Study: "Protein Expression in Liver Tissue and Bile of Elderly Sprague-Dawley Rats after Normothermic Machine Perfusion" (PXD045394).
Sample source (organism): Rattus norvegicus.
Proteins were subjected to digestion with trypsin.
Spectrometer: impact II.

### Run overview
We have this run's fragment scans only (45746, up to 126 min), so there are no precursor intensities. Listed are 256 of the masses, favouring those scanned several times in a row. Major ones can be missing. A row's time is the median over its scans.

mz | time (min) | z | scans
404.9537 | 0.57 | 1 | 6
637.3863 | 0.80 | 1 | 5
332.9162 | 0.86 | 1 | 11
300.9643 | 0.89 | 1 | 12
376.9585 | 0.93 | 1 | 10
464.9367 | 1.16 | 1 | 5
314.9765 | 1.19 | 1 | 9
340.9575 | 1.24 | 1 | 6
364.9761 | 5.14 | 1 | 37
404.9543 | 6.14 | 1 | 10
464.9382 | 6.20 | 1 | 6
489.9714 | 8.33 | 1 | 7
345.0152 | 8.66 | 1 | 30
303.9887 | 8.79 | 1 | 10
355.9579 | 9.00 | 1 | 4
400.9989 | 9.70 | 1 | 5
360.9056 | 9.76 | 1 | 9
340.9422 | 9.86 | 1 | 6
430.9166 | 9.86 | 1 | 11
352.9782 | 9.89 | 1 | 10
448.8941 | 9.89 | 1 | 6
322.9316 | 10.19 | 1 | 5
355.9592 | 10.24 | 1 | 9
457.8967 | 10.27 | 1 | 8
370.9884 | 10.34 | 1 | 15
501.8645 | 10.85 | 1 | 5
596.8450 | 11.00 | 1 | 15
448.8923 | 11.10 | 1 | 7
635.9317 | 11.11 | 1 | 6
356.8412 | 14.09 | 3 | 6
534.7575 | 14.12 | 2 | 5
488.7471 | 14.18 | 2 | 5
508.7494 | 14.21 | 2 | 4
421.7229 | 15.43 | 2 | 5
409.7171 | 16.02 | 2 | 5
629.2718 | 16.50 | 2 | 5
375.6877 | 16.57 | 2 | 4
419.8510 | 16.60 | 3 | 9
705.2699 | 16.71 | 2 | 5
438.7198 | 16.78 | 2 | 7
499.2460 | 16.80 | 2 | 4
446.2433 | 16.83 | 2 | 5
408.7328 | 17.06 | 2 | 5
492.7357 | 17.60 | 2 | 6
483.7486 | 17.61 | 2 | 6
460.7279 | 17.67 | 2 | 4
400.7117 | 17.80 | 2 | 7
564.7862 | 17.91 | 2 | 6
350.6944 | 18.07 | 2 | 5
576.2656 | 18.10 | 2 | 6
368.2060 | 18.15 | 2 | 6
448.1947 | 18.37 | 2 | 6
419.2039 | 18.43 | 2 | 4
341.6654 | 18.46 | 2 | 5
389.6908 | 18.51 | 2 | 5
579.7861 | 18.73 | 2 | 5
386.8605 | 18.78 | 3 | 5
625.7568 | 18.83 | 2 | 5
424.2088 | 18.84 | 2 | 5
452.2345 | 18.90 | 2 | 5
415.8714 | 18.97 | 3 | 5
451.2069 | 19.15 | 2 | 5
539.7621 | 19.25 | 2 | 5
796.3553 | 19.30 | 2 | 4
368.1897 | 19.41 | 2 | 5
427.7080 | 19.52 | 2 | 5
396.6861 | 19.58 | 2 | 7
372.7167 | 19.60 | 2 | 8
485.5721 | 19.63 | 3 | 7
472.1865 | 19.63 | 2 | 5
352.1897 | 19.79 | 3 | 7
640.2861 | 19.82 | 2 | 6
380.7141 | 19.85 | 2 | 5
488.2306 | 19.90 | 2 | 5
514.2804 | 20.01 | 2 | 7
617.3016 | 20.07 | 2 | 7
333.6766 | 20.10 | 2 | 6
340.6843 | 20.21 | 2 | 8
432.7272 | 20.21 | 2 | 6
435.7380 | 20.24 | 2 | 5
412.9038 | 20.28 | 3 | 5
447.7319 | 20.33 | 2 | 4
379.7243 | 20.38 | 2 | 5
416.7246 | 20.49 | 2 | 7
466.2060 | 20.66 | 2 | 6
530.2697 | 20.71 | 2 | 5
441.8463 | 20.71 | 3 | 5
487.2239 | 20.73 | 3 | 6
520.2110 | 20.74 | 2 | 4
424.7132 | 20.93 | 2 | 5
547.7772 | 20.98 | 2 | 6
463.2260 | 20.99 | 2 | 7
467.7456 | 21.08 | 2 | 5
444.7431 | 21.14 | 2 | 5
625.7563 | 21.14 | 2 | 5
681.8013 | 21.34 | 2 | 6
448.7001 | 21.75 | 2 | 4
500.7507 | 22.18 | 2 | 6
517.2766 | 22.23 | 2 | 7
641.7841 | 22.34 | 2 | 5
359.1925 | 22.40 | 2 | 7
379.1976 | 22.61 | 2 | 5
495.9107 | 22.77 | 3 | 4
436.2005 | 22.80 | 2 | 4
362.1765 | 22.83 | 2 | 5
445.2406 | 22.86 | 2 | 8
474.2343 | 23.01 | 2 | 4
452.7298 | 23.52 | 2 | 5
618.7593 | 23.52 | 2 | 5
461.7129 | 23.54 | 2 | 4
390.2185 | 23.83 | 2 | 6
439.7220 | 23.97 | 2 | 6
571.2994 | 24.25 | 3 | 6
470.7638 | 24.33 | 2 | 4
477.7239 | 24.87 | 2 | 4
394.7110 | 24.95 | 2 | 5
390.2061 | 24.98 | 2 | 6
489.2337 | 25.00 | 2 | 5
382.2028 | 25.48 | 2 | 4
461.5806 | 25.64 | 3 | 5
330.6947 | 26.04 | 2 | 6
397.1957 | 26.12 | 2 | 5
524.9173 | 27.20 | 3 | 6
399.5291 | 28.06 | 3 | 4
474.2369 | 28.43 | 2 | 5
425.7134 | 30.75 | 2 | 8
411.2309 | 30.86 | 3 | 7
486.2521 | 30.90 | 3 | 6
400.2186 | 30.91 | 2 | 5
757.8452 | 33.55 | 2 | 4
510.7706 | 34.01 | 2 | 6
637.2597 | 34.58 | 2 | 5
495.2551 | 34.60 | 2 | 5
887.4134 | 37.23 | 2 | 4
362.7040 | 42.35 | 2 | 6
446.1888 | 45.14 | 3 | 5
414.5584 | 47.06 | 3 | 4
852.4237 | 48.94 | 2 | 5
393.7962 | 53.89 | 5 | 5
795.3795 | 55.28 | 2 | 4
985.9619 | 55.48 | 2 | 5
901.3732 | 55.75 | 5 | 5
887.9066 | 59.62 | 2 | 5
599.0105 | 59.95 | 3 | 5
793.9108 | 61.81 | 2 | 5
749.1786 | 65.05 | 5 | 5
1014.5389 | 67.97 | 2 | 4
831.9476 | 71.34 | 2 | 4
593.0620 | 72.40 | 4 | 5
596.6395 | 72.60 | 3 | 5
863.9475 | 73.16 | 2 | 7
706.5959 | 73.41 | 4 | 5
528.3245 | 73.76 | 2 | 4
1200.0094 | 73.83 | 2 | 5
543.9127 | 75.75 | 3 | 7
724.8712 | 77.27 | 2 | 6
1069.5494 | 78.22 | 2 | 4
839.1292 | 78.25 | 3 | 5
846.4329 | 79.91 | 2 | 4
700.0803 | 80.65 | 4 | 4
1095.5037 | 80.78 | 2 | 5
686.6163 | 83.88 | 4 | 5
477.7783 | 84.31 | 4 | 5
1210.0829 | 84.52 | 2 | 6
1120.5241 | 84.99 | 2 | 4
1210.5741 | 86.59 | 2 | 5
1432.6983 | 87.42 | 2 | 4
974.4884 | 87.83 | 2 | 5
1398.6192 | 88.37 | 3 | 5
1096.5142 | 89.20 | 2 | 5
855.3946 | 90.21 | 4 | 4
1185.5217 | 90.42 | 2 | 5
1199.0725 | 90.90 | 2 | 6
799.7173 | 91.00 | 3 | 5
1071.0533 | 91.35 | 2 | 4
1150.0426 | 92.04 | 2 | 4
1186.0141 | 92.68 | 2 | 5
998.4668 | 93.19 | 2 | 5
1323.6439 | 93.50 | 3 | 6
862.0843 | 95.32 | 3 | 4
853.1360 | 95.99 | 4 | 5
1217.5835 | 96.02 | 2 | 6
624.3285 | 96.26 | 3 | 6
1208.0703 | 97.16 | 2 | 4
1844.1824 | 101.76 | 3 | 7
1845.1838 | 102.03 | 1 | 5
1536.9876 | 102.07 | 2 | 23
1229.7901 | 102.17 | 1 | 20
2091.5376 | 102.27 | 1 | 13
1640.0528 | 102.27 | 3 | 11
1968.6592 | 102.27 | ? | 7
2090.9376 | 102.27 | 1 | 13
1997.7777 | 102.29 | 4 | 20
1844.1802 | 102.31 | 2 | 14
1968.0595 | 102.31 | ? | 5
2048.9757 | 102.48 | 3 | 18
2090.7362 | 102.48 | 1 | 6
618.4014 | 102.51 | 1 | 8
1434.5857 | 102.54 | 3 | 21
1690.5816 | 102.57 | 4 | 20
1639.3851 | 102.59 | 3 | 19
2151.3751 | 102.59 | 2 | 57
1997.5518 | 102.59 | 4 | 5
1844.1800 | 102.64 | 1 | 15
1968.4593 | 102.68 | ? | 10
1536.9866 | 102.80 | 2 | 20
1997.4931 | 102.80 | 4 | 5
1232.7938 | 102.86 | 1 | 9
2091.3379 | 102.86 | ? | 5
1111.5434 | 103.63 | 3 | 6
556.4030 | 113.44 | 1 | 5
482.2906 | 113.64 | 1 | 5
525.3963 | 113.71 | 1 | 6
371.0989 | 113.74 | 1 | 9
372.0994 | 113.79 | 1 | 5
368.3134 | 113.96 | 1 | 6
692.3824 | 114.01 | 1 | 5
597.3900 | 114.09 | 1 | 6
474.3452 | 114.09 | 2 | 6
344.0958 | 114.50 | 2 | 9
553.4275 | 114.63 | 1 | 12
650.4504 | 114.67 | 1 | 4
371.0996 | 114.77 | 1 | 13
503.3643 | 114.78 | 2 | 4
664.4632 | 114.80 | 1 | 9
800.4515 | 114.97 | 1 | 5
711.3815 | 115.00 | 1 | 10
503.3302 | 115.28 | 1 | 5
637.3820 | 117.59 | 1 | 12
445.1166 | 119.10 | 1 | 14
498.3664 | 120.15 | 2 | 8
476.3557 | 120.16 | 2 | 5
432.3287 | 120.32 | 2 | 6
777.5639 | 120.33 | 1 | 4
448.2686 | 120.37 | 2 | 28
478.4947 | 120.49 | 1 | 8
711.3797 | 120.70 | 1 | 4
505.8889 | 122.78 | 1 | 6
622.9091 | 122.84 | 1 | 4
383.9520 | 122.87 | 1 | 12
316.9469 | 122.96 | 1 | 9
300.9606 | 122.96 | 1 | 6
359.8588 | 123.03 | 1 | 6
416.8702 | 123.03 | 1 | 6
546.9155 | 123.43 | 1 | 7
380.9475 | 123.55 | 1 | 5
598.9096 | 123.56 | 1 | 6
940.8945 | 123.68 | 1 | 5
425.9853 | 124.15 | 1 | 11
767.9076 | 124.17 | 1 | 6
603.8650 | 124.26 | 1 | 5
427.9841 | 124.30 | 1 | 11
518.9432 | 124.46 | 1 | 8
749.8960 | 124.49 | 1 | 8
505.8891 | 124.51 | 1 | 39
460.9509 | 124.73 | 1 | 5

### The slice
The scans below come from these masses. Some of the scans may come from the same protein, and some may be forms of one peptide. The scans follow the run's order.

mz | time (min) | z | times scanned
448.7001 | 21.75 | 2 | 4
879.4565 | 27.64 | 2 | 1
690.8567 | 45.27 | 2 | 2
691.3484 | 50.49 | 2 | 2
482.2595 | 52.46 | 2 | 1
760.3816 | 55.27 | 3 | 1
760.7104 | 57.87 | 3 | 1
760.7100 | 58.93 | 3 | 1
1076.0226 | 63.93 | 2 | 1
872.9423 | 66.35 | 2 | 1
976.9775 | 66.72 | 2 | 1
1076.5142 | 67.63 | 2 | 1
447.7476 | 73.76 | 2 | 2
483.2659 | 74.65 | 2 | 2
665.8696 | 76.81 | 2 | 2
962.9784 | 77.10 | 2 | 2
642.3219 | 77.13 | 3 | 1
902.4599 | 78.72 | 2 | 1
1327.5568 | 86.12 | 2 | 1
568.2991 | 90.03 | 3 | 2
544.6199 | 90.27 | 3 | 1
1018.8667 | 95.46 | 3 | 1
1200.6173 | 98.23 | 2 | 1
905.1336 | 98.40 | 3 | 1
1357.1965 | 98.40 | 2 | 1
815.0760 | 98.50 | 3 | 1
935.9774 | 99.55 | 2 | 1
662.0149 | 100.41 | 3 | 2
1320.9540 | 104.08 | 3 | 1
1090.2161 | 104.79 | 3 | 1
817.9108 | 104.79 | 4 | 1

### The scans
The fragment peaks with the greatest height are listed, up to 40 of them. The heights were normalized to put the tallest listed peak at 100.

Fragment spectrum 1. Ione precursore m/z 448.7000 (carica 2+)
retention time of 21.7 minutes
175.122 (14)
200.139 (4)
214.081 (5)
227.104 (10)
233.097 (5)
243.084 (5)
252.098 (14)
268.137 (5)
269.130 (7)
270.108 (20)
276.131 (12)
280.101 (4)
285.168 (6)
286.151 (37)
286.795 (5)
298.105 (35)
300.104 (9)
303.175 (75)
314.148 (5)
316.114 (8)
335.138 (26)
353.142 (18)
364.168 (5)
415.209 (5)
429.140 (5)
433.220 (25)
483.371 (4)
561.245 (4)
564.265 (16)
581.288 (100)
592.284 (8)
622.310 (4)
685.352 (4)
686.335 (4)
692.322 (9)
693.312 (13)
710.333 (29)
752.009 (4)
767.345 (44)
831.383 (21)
Candidates, best first:
- EGEMFQR [very strong]
Source protein: Kynurenine/alpha-aminoadipate aminotransferase, mitochondrial (Aadat, Q64602)
Fragment assignments:
- 175.122: y1
- 285.168: y2-H2O
- 286.151: y2-NH3
- 298.105: b3-H2O
- 303.175: y2
- 316.114: b3
- 429.140: b4-H2O
- 433.220: y3-NH3
- 564.265: y4-NH3
- 581.288: y4
- 692.322: y5-H2O
- 693.312: y5-NH3
- 710.333: y5
- 767.345: y6

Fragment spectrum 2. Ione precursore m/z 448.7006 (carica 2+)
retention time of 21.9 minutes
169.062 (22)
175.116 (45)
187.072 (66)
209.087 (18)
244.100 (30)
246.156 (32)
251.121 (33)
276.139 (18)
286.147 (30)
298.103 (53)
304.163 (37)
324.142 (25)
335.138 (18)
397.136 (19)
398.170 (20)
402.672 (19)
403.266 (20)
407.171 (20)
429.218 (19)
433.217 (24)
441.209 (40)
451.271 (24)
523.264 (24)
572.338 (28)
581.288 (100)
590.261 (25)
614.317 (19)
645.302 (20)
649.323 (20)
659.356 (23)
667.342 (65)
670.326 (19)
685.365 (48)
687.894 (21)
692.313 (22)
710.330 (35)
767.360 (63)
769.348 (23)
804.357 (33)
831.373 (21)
Same precursor as scan 1 and at about the same time. Shared peaks include that scan's y4, y5 and y6.
Candidates, best first:
- EGEMFQR [very strong]
Source protein: Kynurenine/alpha-aminoadipate aminotransferase, mitochondrial (Aadat, Q64602)
Fragment assignments:
- 169.062: b2-H2O
- 187.072: b2
- 298.103: b3-H2O
- 433.217: y3-NH3
- 581.288: y4
- 710.330: y5
- 767.360: y6

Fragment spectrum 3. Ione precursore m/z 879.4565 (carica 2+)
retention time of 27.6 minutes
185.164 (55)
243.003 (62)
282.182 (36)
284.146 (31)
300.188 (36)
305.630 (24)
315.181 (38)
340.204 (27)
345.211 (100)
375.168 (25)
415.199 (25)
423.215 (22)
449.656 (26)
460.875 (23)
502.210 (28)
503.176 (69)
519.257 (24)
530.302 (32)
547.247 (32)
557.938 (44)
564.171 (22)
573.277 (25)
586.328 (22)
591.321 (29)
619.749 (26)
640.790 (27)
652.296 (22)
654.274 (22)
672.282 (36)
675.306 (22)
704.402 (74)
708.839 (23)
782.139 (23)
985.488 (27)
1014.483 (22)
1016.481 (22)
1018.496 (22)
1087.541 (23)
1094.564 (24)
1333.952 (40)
Candidates, best first:
- VLSQWKPEDSKDPTK [weak]
Source protein: Kynurenine/alpha-aminoadipate aminotransferase, mitochondrial (Aadat, Q64602), if the peptide is right
Fragment assignments:
- 185.164: a2
- 282.182: b3-H2O
- 300.188: b3
- 345.211: y3
- 1016.481: y9

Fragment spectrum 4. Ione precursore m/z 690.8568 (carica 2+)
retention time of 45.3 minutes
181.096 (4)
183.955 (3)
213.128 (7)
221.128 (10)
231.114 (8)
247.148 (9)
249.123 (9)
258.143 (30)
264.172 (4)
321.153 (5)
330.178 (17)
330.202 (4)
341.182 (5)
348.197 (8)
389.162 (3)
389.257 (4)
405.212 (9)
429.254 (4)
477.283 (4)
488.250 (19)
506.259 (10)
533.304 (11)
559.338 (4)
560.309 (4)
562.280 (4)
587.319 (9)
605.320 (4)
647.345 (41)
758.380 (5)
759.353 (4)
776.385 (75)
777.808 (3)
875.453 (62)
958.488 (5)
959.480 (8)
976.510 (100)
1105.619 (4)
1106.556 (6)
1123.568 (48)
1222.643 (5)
Candidates, best first:
- SAVFTVENGSTIR [very strong]
Source protein: Kynurenine/alpha-aminoadipate aminotransferase, mitochondrial (Aadat, Q64602)
Fragment assignments:
- 221.128: FT-CO internal
- 231.114: FT-H2O internal
- 249.123: FT internal
- 258.143: b3
- 405.212: b4
- 488.250: b5-H2O
- 506.259: b5
- 533.304: y5
- 562.280: y10^2+
- 587.319: b6-H2O
- 605.320: b6
- 647.345: y6
- 758.380: y7-H2O
- 759.353: y7-NH3
- 776.385: y7
- 875.453: y8
- 958.488: y9-H2O
- 959.480: y9-NH3
- 976.510: y9
- 1106.556: y10-NH3
- 1123.568: y10
- 1222.643: y11

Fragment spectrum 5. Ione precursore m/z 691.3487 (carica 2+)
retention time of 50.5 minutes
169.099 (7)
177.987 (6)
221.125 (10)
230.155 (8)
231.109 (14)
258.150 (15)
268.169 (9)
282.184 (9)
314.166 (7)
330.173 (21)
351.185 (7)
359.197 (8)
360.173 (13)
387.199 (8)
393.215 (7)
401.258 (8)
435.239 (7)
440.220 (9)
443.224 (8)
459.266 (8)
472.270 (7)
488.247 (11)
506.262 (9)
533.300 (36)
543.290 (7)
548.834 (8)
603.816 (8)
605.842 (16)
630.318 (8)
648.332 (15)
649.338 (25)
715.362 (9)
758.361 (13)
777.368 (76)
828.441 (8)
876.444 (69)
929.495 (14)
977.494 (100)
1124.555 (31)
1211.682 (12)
Relative to scan 4, the neutral mass is about 0.98 Da heavier. Recurring here: scan 4's b3, b5 and y5. Shifted by that mass: that scan's y6 to 648.332, y7 to 777.368, y8 to 876.444, y9 to 977.494, y10 to 1124.555.
Candidates, best first:
- SAVFTVEN(deam)GSTIR [very strong]
Source protein: Kynurenine/alpha-aminoadipate aminotransferase, mitochondrial (Aadat, Q64602)
Fragment assignments:
- 258.150: b3
- 387.199: b4-H2O
- 488.247: b5-H2O
- 506.262: b5
- 533.300: y5
- 603.816: y11-NH3^2+
- 630.318: y6-H2O
- 648.332: y6
- 777.368: y7
- 876.444: y8
- 977.494: y9
- 1124.555: y10

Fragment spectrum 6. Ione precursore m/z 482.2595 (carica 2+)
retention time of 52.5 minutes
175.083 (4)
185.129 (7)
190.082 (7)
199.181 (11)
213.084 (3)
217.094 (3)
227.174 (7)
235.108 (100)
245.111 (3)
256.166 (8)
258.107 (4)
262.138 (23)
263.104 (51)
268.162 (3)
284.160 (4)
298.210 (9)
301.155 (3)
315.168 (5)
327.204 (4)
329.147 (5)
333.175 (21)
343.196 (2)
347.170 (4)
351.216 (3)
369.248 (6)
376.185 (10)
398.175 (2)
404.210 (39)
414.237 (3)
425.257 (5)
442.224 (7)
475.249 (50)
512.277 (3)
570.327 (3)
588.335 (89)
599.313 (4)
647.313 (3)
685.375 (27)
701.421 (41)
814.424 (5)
Candidates, best first:
- DFILAAADK [very strong]
Source protein: Kynurenine/alpha-aminoadipate aminotransferase, mitochondrial (Aadat, Q64602)
Fragment assignments:
- 185.129: LA internal
- 199.181: IL-CO internal
- 227.174: IL internal
- 235.108: a2
- 245.111: y2-NH3
- 256.166: LAA internal
- 258.107: AAD internal
- 262.138: y2
- 263.104: b2
- 298.210: ILA internal
- 315.168: y3-H2O
- 327.204: LAAA internal
- 329.147: AAAD internal
- 333.175: y3
- 351.216: y7^2+
- 369.248: ILAA internal
- 376.185: b3
- 404.210: y4
- 475.249: y5
- 570.327: y6-H2O
- 588.335: y6
- 701.421: y7

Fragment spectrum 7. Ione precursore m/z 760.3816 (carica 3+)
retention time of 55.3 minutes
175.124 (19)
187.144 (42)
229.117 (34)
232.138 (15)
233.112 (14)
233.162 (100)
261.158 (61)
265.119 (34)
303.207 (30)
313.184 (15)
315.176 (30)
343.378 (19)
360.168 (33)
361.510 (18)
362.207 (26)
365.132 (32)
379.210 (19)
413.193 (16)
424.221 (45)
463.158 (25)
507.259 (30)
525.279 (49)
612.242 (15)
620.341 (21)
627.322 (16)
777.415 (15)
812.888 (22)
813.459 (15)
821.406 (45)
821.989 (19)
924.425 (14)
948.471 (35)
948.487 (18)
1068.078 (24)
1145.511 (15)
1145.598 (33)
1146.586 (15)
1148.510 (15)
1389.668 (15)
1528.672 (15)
Candidates, best first:
- FLYTIPNGNNPTGNSLTGDRK [strong]
Source protein: Kynurenine/alpha-aminoadipate aminotransferase, mitochondrial (Aadat, Q64602)
Fragment assignments:
- 233.162: a2
- 261.158: b2
- 424.221: b3
- 507.259: b4-H2O
- 525.279: b4
- 620.341: b5-H2O
- 812.888: y16-NH3^2+
- 821.406: y16^2+
- 1145.598: y11
- 1389.668: b13

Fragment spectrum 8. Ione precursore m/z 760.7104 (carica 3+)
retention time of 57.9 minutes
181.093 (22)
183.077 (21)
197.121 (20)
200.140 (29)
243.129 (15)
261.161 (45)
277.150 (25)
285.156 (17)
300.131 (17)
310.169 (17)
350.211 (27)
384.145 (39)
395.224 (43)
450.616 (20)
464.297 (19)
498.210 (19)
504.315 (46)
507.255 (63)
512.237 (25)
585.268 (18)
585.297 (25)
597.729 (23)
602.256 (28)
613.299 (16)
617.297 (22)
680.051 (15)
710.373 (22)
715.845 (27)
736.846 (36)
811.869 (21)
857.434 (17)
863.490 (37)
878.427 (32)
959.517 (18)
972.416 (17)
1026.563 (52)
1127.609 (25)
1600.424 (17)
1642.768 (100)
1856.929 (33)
Candidates, best first:
- FLYTIPN(deam)GNNPTGNSLTGDRK [strong]
Source protein: Kynurenine/alpha-aminoadipate aminotransferase, mitochondrial (Aadat, Q64602)
Fragment assignments:
- 261.161: b2
- 507.255: b4-H2O
- 715.845: y14^2+
- 878.427: y17^2+
- 1642.768: y16
- 1856.929: y18

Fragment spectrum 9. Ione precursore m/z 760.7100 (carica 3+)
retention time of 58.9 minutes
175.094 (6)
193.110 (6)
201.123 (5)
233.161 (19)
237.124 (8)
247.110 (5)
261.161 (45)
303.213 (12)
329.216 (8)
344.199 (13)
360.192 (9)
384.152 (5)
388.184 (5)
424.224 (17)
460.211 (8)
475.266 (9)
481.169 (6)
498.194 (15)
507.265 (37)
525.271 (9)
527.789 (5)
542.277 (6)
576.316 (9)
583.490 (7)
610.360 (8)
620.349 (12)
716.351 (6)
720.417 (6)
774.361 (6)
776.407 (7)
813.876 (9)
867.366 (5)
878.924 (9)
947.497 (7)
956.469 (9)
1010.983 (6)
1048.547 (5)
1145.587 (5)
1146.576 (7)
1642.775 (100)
Against scan 7, the neutral mass is about 0.99 Da heavier. The peaks in common include scan 7's b2, b3, b4 and y11.
Candidates, best first:
- FLYTIPNGN(deam)NPTGNSLTGDRK [weak]
- FLYTIPN(deam)GNNPTGNSLTGDRK [very weak]
- FLYTIPNGNN(deam)PTGNSLTGDRK [very weak]
Source protein: Kynurenine/alpha-aminoadipate aminotransferase, mitochondrial (Aadat, Q64602)
Fragment assignments (best match):
- 201.123: SL internal
- 233.161: a2
- 261.161: b2
- 303.213: y2
- 384.152: PNGN(deam) internal
- 424.224: b3
- 475.266: y4
- 498.194: PNGN(deam)N internal
- 507.265: b4-H2O
- 525.271: b4
- 576.316: y5
- 620.349: b5-H2O
- 716.351: y14^2+
- 947.497: y9
- 1048.547: y10
- 1145.587: y11
- 1642.775: y16

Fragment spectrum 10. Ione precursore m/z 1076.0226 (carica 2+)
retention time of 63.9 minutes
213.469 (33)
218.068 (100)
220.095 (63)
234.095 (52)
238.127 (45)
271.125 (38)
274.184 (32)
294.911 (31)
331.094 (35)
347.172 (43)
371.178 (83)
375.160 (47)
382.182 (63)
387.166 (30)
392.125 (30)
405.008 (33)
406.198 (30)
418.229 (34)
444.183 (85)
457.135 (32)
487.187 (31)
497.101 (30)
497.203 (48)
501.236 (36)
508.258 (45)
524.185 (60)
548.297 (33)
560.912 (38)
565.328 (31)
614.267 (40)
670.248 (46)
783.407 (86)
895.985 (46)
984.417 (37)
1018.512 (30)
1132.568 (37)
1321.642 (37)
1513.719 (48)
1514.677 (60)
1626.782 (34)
Candidates, best first:
- FLYTIPNGNNPTGNSLTGDR [weak]
Source protein: Kynurenine/alpha-aminoadipate aminotransferase, mitochondrial (Aadat, Q64602), if the peptide is right
Fragment assignments:
- 347.172: y3
- 1513.719: y15
- 1626.782: y16

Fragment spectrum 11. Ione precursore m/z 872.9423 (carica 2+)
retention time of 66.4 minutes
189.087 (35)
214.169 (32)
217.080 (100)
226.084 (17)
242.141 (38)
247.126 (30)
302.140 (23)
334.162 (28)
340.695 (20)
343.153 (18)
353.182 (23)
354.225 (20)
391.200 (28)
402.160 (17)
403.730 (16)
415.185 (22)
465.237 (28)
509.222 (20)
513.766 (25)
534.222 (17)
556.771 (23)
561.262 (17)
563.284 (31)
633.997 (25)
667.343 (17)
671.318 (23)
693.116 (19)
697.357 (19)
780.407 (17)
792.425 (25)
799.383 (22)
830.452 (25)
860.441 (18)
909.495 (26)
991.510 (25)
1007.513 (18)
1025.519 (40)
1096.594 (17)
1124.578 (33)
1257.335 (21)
Candidates, best first:
- LNQHGIQFSVISSSEV [strong]
Source protein: Saccharopine dehydrogenase-like oxidoreductase (Sccpdh, Q6AY30)
Fragment assignments:
- 247.126: y2
- 334.162: y3
- 697.357: b13-H2O^2+
- 1007.513: b9-H2O
- 1025.519: b9
- 1096.594: a10
- 1124.578: b10

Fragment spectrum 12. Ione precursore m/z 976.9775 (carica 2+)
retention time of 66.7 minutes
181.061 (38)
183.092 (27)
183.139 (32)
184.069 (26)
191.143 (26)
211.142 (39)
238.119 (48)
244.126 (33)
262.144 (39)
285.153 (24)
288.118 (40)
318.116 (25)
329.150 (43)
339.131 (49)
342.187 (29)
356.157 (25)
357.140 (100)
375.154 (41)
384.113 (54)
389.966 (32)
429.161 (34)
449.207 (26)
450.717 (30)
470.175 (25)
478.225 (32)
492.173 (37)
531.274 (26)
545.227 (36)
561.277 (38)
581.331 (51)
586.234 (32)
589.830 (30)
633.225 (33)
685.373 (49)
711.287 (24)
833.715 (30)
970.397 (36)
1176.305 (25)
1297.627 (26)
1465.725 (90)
Candidates, best first:
- ESSALPAGQLTSLSDYASR [weak]
Source protein: Heat shock protein 75 kDa, mitochondrial (Trap1, Q5XHZ0), if the peptide is right
Fragment assignments:
- 357.140: b4-H2O
- 375.154: b4
- 1297.627: y12
- 1465.725: y14

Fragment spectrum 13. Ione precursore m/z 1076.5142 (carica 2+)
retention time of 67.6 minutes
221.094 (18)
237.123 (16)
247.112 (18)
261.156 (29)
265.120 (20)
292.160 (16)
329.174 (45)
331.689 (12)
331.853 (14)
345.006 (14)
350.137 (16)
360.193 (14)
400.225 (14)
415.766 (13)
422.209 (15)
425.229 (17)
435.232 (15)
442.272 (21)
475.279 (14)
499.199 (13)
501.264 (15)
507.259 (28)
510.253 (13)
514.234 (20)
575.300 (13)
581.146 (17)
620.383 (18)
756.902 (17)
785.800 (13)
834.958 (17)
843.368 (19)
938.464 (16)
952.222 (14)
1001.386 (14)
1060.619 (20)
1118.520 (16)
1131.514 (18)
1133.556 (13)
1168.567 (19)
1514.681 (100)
Candidates, best first:
- FLYTIPN(deam)GNNPTGNSLTGDR [very weak]
- FLYTIPNGN(deam)NPTGNSLTGDR [very weak]
Source protein: Kynurenine/alpha-aminoadipate aminotransferase, mitochondrial (Aadat, Q64602), if the peptide is right
Fragment assignments (best match):
- 261.156: b2
- 507.259: b4-H2O
- 1118.520: b10-NH3
- 1514.681: y15

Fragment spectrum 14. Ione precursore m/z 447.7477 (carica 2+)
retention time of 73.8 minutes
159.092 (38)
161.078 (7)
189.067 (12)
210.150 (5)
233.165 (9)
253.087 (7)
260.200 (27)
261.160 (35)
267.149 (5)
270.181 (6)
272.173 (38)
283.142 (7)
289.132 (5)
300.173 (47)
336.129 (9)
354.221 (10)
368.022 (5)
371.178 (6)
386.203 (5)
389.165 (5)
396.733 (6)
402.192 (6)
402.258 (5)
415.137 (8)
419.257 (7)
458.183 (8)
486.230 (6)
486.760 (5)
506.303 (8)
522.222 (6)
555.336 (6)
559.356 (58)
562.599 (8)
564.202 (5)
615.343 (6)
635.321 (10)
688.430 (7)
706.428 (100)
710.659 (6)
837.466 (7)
Candidates, best first:
- GMFLWIK [strong]
Source protein: Kynurenine/alpha-aminoadipate aminotransferase, mitochondrial (Aadat, Q64602)
Fragment assignments:
- 159.092: immonium W
- 189.067: b2
- 233.165: FL-CO internal
- 260.200: y2
- 261.160: FL internal
- 559.356: y4
- 706.428: y5
- 837.466: y6

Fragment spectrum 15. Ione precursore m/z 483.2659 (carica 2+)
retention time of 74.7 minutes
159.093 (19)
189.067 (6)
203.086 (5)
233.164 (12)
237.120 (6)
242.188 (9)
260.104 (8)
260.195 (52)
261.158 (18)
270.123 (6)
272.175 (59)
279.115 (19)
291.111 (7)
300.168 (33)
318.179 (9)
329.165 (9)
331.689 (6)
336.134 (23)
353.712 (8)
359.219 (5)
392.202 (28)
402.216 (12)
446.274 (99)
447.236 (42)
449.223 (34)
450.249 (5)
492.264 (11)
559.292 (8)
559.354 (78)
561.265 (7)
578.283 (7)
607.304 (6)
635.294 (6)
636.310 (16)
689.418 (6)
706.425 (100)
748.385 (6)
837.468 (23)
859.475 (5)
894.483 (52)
Relative to scan 14, this peptide measures about 71.04 Da heavier. Recurring here: scan 14's y2, y4, y5 and y6. Shifted by that mass: scan 14's b2 to 260.104 (b3 here).
Candidates, best first:
- AGMFLWIK [very strong]
Source protein: Kynurenine/alpha-aminoadipate aminotransferase, mitochondrial (Aadat, Q64602)
Fragment assignments:
- 159.093: immonium W
- 189.067: GM internal
- 233.164: FL-CO internal
- 260.104: b3
- 260.195: y2
- 261.158: FL internal
- 272.175: LW-CO internal
- 279.115: MF internal
- 300.168: LW internal
- 336.134: GMF internal
- 353.712: y5^2+
- 446.274: y3
- 447.236: FLW internal
- 559.354: y4
- 706.425: y5
- 837.468: y6
- 894.483: y7

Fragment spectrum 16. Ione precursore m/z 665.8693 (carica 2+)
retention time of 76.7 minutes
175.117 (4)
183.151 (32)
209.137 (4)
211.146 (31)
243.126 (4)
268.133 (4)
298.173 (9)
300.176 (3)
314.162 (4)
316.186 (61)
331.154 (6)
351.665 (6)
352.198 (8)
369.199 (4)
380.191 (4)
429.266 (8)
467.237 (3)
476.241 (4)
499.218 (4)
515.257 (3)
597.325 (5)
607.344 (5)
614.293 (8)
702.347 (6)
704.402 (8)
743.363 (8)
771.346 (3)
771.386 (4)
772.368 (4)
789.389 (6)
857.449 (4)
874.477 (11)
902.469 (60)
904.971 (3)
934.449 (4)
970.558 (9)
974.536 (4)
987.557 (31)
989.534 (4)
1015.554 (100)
Candidates, best first:
- RPDLYGSLLPLS [strong]
Source protein: Deaminated glutathione amidase (Nit1, Q7TQ94)
Fragment assignments:
- 298.173: y3-H2O
- 316.186: y3
- 429.266: y4
- 702.347: b6
- 771.386: b7-H2O
- 772.368: b7-NH3
- 789.389: b7
- 874.477: a8
- 902.469: b8
- 987.557: a9
- 1015.554: b9

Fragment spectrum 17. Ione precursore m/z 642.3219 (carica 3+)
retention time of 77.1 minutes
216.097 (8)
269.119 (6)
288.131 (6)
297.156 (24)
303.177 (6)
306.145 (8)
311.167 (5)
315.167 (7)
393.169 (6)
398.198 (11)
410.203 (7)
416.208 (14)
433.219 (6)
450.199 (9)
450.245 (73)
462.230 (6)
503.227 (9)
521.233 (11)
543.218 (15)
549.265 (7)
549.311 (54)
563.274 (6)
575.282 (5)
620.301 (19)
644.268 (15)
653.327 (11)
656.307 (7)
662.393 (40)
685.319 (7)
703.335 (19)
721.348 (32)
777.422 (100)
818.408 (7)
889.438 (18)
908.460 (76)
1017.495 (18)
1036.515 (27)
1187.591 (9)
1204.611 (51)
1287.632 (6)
Candidates, best first:
- ASFSQVTPAQMDLVFQR [very strong]
Source protein: Kynurenine/alpha-aminoadipate aminotransferase, mitochondrial (Aadat, Q64602)
Fragment assignments:
- 216.097: SQ internal
- 288.131: b3-H2O
- 297.156: PAQ internal
- 303.177: y2
- 306.145: b3
- 315.167: SQV internal
- 433.219: y3-NH3
- 450.199: SFSQ internal
- 450.245: y3
- 462.230: FSQV internal
- 503.227: b5-H2O
- 521.233: b5
- 543.218: PAQMD internal
- 549.311: y4
- 620.301: b6
- 653.327: y11^2+
- 656.307: PAQMDL internal
- 662.393: y5
- 703.335: b7-H2O
- 721.348: b7
- 777.422: y6
- 818.408: b8
- 889.438: b9
- 908.460: y7
- 1017.495: b10
- 1036.515: y8
- 1187.591: y10-NH3
- 1204.611: y10

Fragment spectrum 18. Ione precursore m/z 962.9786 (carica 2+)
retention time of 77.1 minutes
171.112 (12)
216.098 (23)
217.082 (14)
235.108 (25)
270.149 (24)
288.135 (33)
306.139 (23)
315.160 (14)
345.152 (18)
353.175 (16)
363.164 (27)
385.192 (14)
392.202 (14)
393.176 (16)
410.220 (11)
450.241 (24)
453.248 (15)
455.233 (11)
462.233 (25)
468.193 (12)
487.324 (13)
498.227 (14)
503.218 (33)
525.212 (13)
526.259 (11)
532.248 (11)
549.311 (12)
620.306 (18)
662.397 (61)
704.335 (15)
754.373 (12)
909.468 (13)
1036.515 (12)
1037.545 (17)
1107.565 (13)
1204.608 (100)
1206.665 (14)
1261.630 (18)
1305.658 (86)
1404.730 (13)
Same neutral mass as scan 17, at another charge and at about the same time. The peaks in common include that scan's b6, y3, y4, y5, y8 and y10.
Candidates, best first:
- ASFSQVTPAQMDLVFQR [very strong]
Source protein: Kynurenine/alpha-aminoadipate aminotransferase, mitochondrial (Aadat, Q64602)
Fragment assignments:
- 216.098: SQ internal
- 235.108: SF internal
- 288.135: b3-H2O
- 345.152: FSQ-H2O internal
- 363.164: FSQ internal
- 393.176: b4
- 450.241: y3
- 462.233: FSQV internal
- 503.218: b5-H2O
- 549.311: y4
- 620.306: b6
- 662.397: y5
- 704.335: b7-NH3
- 1036.515: y8
- 1107.565: y9
- 1204.608: y10
- 1305.658: y11
- 1404.730: y12

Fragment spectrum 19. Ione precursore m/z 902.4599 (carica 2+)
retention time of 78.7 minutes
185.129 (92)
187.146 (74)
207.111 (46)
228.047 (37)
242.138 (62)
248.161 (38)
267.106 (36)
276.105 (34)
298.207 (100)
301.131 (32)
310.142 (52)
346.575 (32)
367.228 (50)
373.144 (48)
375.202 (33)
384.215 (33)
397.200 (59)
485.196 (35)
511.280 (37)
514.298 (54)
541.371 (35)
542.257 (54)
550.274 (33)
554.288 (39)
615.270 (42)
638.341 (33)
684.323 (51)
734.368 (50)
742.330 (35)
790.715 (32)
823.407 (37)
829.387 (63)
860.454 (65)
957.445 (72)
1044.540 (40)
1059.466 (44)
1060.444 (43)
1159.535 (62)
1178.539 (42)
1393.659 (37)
Candidates, best first:
- LALLSFTTGGTAEMYTK [strong]
Source protein: Ribosyldihydronicotinamide dehydrogenase [quinone] (Nqo2, Q6AY80)
Fragment assignments:
- 185.129: b2
- 248.161: y2
- 542.257: y4
- 742.330: y6
- 957.445: y9
- 1159.535: y11

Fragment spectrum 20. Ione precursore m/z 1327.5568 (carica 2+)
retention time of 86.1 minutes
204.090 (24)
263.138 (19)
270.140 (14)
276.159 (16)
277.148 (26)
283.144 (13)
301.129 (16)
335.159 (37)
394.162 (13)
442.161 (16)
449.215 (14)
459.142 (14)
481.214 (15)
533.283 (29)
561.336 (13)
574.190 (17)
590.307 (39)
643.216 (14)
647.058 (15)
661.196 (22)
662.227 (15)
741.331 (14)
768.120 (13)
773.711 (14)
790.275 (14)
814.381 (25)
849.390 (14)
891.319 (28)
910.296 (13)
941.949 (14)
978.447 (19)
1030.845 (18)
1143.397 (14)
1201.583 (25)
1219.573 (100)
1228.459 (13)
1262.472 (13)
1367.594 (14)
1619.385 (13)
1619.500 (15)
Candidates, best first:
- (pyro)-QMDESSFTMTFFGQGYSHGVSAEK [weak]
Source protein: Saccharopine dehydrogenase-like oxidoreductase (Sccpdh, Q6AY30), if the peptide is right
Fragment assignments:
- 276.159: y2
- 481.214: FTMT internal
- 533.283: y5
- 574.190: b5
- 590.307: y6
- 643.216: b6-H2O
- 790.275: b7-H2O
- 891.319: b8-H2O
- 1201.583: y12-H2O
- 1219.573: y12

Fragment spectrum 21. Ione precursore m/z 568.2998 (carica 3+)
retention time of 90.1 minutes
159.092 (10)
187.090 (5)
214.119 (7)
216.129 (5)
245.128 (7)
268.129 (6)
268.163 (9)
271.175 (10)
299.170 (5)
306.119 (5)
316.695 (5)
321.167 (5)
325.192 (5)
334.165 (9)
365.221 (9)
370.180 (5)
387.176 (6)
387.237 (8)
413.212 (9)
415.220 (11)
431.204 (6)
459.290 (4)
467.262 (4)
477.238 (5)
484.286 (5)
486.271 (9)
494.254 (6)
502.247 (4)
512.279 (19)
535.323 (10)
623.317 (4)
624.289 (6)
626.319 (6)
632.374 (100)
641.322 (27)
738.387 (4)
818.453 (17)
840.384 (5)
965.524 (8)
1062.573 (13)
Candidates, best first:
- AAGVNVEPFWPGLFAK [very strong]
Source protein: Large ribosomal subunit protein P1 (Rplp1, P19944)
Fragment assignments:
- 159.092: immonium W
- 214.119: VN internal
- 245.128: PF internal
- 268.163: y5^2+
- 271.175: a4
- 299.170: b4
- 316.695: y6^2+
- 365.221: y3
- 413.212: b5
- 431.204: PFW internal
- 484.286: a6
- 486.271: PGLFA internal
- 512.279: b6
- 535.323: y5
- 623.317: b7-H2O
- 624.289: b7-NH3
- 632.374: y6
- 641.322: b7
- 738.387: b8
- 818.453: y7
- 965.524: y8
- 1062.573: y9

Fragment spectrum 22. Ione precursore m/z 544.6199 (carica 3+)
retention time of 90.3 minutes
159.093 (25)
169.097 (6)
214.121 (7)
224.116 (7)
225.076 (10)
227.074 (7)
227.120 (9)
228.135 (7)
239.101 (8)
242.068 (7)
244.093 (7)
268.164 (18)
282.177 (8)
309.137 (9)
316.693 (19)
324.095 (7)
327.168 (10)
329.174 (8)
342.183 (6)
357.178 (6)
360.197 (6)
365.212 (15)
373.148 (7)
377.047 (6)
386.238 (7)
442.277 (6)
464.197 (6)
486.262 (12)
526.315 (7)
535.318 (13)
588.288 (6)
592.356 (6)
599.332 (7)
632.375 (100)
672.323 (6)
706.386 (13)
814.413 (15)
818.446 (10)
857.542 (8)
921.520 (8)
Relative to scan 21, the neutral mass is about 71.04 Da lighter. Recurring here: scan 21's y3, y5, y5^2+, y6, y6^2+ and y7. Moved by the same mass: scan 21's b4 to 228.135 (b3 here).
Candidates, best first:
- AGVNVEPFWPGLFAK [strong]
Source protein: Large ribosomal subunit protein P1 (Rplp1, P19944)
Fragment assignments:
- 159.093: immonium W
- 228.135: b3
- 268.164: y5^2+
- 316.693: y6^2+
- 342.183: b4
- 365.212: y3
- 535.318: y5
- 632.375: y6
- 814.413: b8
- 818.446: y7

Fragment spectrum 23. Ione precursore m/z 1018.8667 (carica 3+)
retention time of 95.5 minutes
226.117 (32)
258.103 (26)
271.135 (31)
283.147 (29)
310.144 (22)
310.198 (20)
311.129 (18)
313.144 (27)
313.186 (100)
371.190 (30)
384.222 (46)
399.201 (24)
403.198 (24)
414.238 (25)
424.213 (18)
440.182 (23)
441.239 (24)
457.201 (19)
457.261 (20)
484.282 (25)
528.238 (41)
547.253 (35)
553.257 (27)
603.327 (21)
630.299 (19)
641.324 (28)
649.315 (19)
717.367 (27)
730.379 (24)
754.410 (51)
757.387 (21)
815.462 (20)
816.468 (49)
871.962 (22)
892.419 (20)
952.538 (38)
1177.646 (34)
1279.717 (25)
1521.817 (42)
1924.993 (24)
Candidates, best first:
- LAQAGAEILTYPSAFGSVTGPAHWEVLLR [strong]
Source protein: Deaminated glutathione amidase (Nit1, Q7TQ94)
Fragment assignments:
- 226.117: GPA internal
- 313.186: b3
- 371.190: GAEI internal
- 384.222: b4
- 403.198: PSAF internal
- 424.213: b5-NH3
- 441.239: b5
- 457.261: EILT internal
- 547.253: PSAFGS internal
- 641.324: b7
- 754.410: b8
- 815.462: y6
- 952.538: y7
- 1177.646: y10
- 1521.817: y14

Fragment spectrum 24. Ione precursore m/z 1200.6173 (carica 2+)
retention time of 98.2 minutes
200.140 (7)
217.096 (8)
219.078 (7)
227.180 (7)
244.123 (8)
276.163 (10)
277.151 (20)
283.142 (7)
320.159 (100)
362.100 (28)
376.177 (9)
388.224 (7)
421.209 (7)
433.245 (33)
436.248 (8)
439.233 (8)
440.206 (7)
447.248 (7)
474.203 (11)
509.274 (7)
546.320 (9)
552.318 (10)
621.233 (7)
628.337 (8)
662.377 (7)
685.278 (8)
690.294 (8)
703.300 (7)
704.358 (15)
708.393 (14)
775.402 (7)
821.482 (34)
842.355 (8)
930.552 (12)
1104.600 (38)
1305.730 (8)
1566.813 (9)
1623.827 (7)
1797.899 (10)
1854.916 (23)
Candidates, best first:
- GVYIIGSSGFDSIPADLGVLYTR [very strong]
Source protein: Saccharopine dehydrogenase-like oxidoreductase (Sccpdh, Q6AY30)
Fragment assignments:
- 276.163: y2
- 277.151: YI internal
- 320.159: b3
- 433.245: b4
- 439.233: y3
- 546.320: b5
- 552.318: y4
- 708.393: y6
- 775.402: y14-NH3^2+
- 821.482: y7
- 1104.600: y10
- 1566.813: y14
- 1623.827: y15
- 1797.899: y17
- 1854.916: y18

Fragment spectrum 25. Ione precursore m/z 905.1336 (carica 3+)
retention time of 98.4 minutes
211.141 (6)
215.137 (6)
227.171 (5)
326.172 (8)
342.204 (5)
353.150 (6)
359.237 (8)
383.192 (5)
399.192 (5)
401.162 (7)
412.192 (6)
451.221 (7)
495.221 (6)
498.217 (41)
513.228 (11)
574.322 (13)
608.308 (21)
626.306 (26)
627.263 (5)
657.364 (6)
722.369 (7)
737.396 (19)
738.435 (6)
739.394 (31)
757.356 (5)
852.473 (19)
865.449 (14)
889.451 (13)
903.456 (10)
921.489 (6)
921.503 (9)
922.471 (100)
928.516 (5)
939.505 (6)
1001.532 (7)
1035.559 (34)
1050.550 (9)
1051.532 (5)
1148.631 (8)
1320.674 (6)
Candidates, best first:
- NPAETLLLSEPLDGDLLGQYSQLAR [very strong]
Source protein: Deaminated glutathione amidase (Nit1, Q7TQ94)
Fragment assignments:
- 211.141: PL internal
- 215.137: TL internal
- 227.171: LL internal
- 342.204: y3-NH3
- 359.237: y3
- 383.192: PLDG internal
- 401.162: LDGD internal
- 495.221: b5-H2O
- 498.217: PLDGD internal
- 513.228: b5
- 574.322: y5
- 608.308: b6-H2O
- 626.306: b6
- 722.369: b7-NH3
- 737.396: y6
- 739.394: b7
- 852.473: b8
- 865.449: y7
- 921.503: b9-H2O
- 922.471: y8
- 939.505: b9
- 1035.559: y9
- 1050.550: b10-H2O
- 1051.532: b10-NH3
- 1148.631: y10
- 1320.674: y12

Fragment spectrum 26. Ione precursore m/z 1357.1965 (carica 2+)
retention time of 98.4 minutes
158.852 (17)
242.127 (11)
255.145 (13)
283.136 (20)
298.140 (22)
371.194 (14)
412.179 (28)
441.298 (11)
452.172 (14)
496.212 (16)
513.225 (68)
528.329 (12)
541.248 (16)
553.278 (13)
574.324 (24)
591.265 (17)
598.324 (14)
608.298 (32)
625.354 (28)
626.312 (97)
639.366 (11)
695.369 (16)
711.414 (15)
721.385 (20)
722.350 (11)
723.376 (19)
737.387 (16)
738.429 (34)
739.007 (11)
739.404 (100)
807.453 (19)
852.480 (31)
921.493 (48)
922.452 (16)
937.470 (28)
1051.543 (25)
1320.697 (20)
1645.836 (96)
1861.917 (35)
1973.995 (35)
Same neutral mass as scan 25, at another charge and at about the same time. Recurring here: scan 25's b5, b6, b7, b8, y5, y6 and y12.
Candidates, best first:
- NPAETLLLSEPLDGDLLGQYSQLAR [strong]
Source protein: Deaminated glutathione amidase (Nit1, Q7TQ94)
Fragment assignments:
- 255.145: a3
- 283.136: b3
- 412.179: b4
- 513.225: b5
- 574.324: y5
- 608.298: b6-H2O
- 625.354: PAETLL internal
- 626.312: b6
- 721.385: b7-H2O
- 737.387: y6
- 739.404: b7
- 852.480: b8
- 921.493: b9-H2O
- 922.452: y17-H2O^2+
- 1320.697: y12
- 1645.836: y15
- 1861.917: y17

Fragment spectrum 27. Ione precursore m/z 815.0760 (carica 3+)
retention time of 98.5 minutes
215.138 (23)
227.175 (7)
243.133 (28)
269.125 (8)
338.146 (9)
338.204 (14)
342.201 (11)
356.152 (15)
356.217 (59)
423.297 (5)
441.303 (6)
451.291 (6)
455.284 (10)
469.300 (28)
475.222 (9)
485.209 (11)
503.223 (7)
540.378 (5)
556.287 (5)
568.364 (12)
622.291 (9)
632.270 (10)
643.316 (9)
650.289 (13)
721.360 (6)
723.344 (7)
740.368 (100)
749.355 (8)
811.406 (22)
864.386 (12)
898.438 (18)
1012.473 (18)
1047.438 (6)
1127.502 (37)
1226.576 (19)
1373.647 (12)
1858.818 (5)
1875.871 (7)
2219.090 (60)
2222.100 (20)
Candidates, best first:
- EILLVPGNSFFVDNSAPSSFFR [very strong]
Source protein: Kynurenine/alpha-aminoadipate aminotransferase, mitochondrial (Aadat, Q64602)
Fragment assignments:
- 215.138: a2
- 227.175: IL internal
- 243.133: b2
- 269.125: PGN internal
- 338.204: b3-H2O
- 356.152: PGNS internal
- 356.217: b3
- 423.297: LLVP internal
- 441.303: a4
- 451.291: b4-H2O
- 469.300: b4
- 503.223: PGNSF internal
- 556.287: y4
- 568.364: b5
- 643.316: y5
- 650.289: PGNSFF internal
- 723.344: y6-NH3
- 740.368: y6
- 811.406: y7
- 898.438: y8
- 1012.473: y9
- 1127.502: y10
- 1226.576: y11
- 1373.647: y12
- 1858.818: y17-NH3
- 1875.871: y17

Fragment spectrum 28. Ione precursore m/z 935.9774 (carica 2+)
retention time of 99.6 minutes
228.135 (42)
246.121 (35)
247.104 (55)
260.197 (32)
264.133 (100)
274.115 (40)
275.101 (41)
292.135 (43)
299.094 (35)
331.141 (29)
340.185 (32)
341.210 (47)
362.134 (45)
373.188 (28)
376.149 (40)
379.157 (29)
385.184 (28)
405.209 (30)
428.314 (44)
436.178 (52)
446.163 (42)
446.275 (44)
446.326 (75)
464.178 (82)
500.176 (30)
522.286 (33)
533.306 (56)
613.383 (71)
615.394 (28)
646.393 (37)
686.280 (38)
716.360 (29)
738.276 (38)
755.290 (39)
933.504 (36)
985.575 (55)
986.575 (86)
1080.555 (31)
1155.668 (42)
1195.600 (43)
Candidates, best first:
- QYSSSYGIPELLSWLK [strong]
Source protein: Kynurenine/alpha-aminoadipate aminotransferase, mitochondrial (Aadat, Q64602)
Fragment assignments:
- 260.197: y2
- 264.133: a2
- 274.115: b2-H2O
- 275.101: b2-NH3
- 340.185: IPE internal
- 362.134: b3-NH3
- 379.157: b3
- 446.275: y3
- 533.306: y4
- 646.393: y5
- 755.290: b7-H2O
- 985.575: y8
- 1155.668: y10

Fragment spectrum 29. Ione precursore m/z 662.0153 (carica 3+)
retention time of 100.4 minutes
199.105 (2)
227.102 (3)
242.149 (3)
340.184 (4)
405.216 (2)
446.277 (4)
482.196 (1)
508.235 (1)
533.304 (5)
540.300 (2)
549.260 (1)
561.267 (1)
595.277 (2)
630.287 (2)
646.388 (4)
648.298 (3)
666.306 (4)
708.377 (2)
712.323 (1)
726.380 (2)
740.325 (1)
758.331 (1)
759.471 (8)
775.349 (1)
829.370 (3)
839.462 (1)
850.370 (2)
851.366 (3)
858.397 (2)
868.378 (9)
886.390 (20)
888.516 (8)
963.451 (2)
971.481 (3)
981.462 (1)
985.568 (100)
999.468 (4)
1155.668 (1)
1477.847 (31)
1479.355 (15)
Compared with scan 28, this peptide measures about 113.08 Da heavier. Shared peaks include scan 28's y3, y4, y5, y8 and y10.
Candidates, best first:
- LQYSSSYGIPELLSWLK [very strong]
Source protein: Kynurenine/alpha-aminoadipate aminotransferase, mitochondrial (Aadat, Q64602)
Fragment assignments:
- 199.105: PE-CO internal
- 227.102: PE internal
- 242.149: b2
- 340.184: IPE internal
- 405.216: b3
- 446.277: y3
- 533.304: y4
- 540.300: PELLS internal
- 561.267: b5-H2O
- 646.388: y5
- 648.298: b6-H2O
- 666.306: b6
- 726.380: PELLSW internal
- 759.471: y6
- 829.370: b7
- 858.397: a8
- 868.378: b8-H2O
- 886.390: b8
- 888.516: y7
- 971.481: a9
- 981.462: b9-H2O
- 985.568: y8
- 999.468: b9
- 1155.668: y10

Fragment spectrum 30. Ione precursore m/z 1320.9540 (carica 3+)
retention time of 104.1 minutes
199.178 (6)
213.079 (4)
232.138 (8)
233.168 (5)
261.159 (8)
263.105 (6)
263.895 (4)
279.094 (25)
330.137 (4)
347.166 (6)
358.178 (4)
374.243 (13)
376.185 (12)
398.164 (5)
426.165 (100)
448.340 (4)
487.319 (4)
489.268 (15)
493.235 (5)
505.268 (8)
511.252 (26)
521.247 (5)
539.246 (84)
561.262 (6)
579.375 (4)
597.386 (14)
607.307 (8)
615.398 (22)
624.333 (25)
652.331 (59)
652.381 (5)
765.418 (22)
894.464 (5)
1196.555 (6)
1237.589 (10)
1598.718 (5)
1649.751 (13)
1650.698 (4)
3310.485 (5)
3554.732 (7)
Candidates, best first:
- YDFLIIEDDPYYFLQFTKPWEPTFLSMDVDGR [strong]
Source protein: Kynurenine/alpha-aminoadipate aminotransferase, mitochondrial (Aadat, Q64602)
Fragment assignments:
- 232.138: y2
- 261.159: FL internal
- 279.094: b2
- 330.137: y3-NH3
- 347.166: y3
- 374.243: FLI internal
- 376.185: DFL internal
- 398.164: a3
- 426.165: b3
- 489.268: DFLI internal
- 511.252: a4
- 521.247: b4-H2O
- 539.246: b4
- 561.262: y5
- 624.333: a5
- 652.331: b5
- 765.418: b6
- 894.464: b7
- 1196.555: b19-NH3^2+
- 1237.589: y11
- 1598.718: y26^2+
- 1649.751: y14

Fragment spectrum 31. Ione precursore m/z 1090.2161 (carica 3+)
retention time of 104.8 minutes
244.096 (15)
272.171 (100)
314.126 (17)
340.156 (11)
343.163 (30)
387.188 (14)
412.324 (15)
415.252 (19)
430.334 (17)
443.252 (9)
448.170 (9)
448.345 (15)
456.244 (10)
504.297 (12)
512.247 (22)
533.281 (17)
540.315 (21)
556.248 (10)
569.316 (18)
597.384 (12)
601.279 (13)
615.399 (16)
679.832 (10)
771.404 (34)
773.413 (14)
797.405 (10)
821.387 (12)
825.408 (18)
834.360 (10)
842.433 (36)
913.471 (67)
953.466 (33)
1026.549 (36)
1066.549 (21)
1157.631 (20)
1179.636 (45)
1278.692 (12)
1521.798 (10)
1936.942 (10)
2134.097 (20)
Candidates, best first:
- EREPELAQLLVDQIYENAMIAAGLVDDPR [strong]
Source protein: Heat shock protein 75 kDa, mitochondrial (Trap1, Q5XHZ0)
Fragment assignments:
- 272.171: y2
- 343.163: VDQ internal
- 456.244: LVDQ internal
- 512.247: b4
- 771.404: y7
- 825.408: b7
- 842.433: y8
- 913.471: y9
- 953.466: b8
- 1026.549: y10
- 1066.549: b9
- 1179.636: b10
- 1278.692: b11
- 1521.798: b13

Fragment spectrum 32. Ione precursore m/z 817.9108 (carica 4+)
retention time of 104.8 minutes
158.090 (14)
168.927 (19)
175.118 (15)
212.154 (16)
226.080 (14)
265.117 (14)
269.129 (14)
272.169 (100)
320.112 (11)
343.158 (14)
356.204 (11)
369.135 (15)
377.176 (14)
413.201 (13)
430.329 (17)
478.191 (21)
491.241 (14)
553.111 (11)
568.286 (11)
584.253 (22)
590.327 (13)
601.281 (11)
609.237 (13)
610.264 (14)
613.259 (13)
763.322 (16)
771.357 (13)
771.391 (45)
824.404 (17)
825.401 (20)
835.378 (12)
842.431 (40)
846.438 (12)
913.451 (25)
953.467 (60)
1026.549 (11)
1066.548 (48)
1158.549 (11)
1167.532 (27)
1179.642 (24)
Same neutral mass as scan 31, at another charge and at about the same time. The peaks in common include that scan's b8, b9, b10, y2, y7, y8, y9 and y10.
Candidates, best first:
- EREPELAQLLVDQIYENAMIAAGLVDDPR [strong]
Source protein: Heat shock protein 75 kDa, mitochondrial (Trap1, Q5XHZ0)
Fragment assignments:
- 158.090: y1-NH3
- 175.118: y1
- 269.129: b2-NH3
- 272.169: y2
- 343.158: VDQ internal
- 413.201: b7^2+
- 478.191: YENA internal
- 584.253: y5-NH3
- 590.327: b10^2+
- 601.281: y5
- 771.391: y7
- 824.404: y8-H2O
- 825.401: b7
- 842.431: y8
- 913.451: y9
- 953.467: b8
- 1026.549: y10
- 1066.548: b9
- 1179.642: b10

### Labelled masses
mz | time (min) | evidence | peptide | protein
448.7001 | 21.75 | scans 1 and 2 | EGEMFQR | Aadat
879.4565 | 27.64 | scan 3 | VLSQWKPEDSKDPTK (uncertain) | Aadat, if the peptide is right
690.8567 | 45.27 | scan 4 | SAVFTVENGSTIR | Aadat
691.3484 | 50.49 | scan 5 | SAVFTVEN(deam)GSTIR | Aadat
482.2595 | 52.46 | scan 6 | DFILAAADK | Aadat
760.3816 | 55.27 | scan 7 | FLYTIPNGNNPTGNSLTGDRK | Aadat
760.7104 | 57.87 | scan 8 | FLYTIPN(deam)GNNPTGNSLTGDRK | Aadat
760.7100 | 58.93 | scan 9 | FLYTIPNGN(deam)NPTGNSLTGDRK (site uncertain) | Aadat
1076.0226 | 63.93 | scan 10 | FLYTIPNGNNPTGNSLTGDR (uncertain) | Aadat, if the peptide is right
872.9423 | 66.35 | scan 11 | LNQHGIQFSVISSSEV | Sccpdh
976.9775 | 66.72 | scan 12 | ESSALPAGQLTSLSDYASR (uncertain) | Trap1, if the peptide is right
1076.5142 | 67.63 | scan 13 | FLYTIPN(deam)GNNPTGNSLTGDR (only a guess) | Aadat, if the peptide is right
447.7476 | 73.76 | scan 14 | GMFLWIK | Aadat
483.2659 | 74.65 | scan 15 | AGMFLWIK | Aadat
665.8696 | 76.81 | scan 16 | RPDLYGSLLPLS | Nit1
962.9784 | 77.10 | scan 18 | ASFSQVTPAQMDLVFQR | Aadat
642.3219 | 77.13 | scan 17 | ASFSQVTPAQMDLVFQR | Aadat
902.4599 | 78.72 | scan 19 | LALLSFTTGGTAEMYTK | Nqo2
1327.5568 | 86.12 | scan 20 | (pyro)-QMDESSFTMTFFGQGYSHGVSAEK (uncertain) | Sccpdh, if the peptide is right
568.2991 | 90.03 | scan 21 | AAGVNVEPFWPGLFAK | Rplp1
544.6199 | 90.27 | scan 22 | AGVNVEPFWPGLFAK | Rplp1
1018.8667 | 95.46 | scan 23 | LAQAGAEILTYPSAFGSVTGPAHWEVLLR | Nit1
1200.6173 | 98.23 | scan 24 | GVYIIGSSGFDSIPADLGVLYTR | Sccpdh
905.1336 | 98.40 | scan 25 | NPAETLLLSEPLDGDLLGQYSQLAR | Nit1
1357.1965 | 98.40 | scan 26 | NPAETLLLSEPLDGDLLGQYSQLAR | Nit1
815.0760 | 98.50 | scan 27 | EILLVPGNSFFVDNSAPSSFFR | Aadat
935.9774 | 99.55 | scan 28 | QYSSSYGIPELLSWLK | Aadat
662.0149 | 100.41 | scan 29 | LQYSSSYGIPELLSWLK | Aadat
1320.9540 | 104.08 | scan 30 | YDFLIIEDDPYYFLQFTKPWEPTFLSMDVDGR | Aadat
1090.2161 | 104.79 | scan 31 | EREPELAQLLVDQIYENAMIAAGLVDDPR | Trap1
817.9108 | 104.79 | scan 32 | EREPELAQLLVDQIYENAMIAAGLVDDPR | Trap1

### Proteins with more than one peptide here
- Scans 1, 2, 4, 5, 6, 7, 8, 9, 14, 15, 17, 18, 27, 28, 29 and 30: 11 peptides of Kynurenine/alpha-aminoadipate aminotransferase, mitochondrial (Aadat, Q64602). These scans cover residues 50-62, 64-70, 72-88, 193-213, 223-254, 331-339, 352-359 and 378-416 of its 425 residues. Scans 3, 10 and 13 may belong here too.
- Scans 11 and 24: 2 peptides of Saccharopine dehydrogenase-like oxidoreductase (Sccpdh, Q6AY30). These scans cover residues 145-167 and 414-429 of its 429 residues. Scan 20 may belong here too.
- Scans 16, 23, 25 and 26: 3 peptides of Deaminated glutathione amidase (Nit1, Q7TQ94). These scans cover residues 95-119, 216-244 and 316-327 of its 327 residues.
- Scans 21 and 22: 2 peptides of Large ribosomal subunit protein P1 (Rplp1, P19944). These scans cover residues 34-49 of its 114 residues.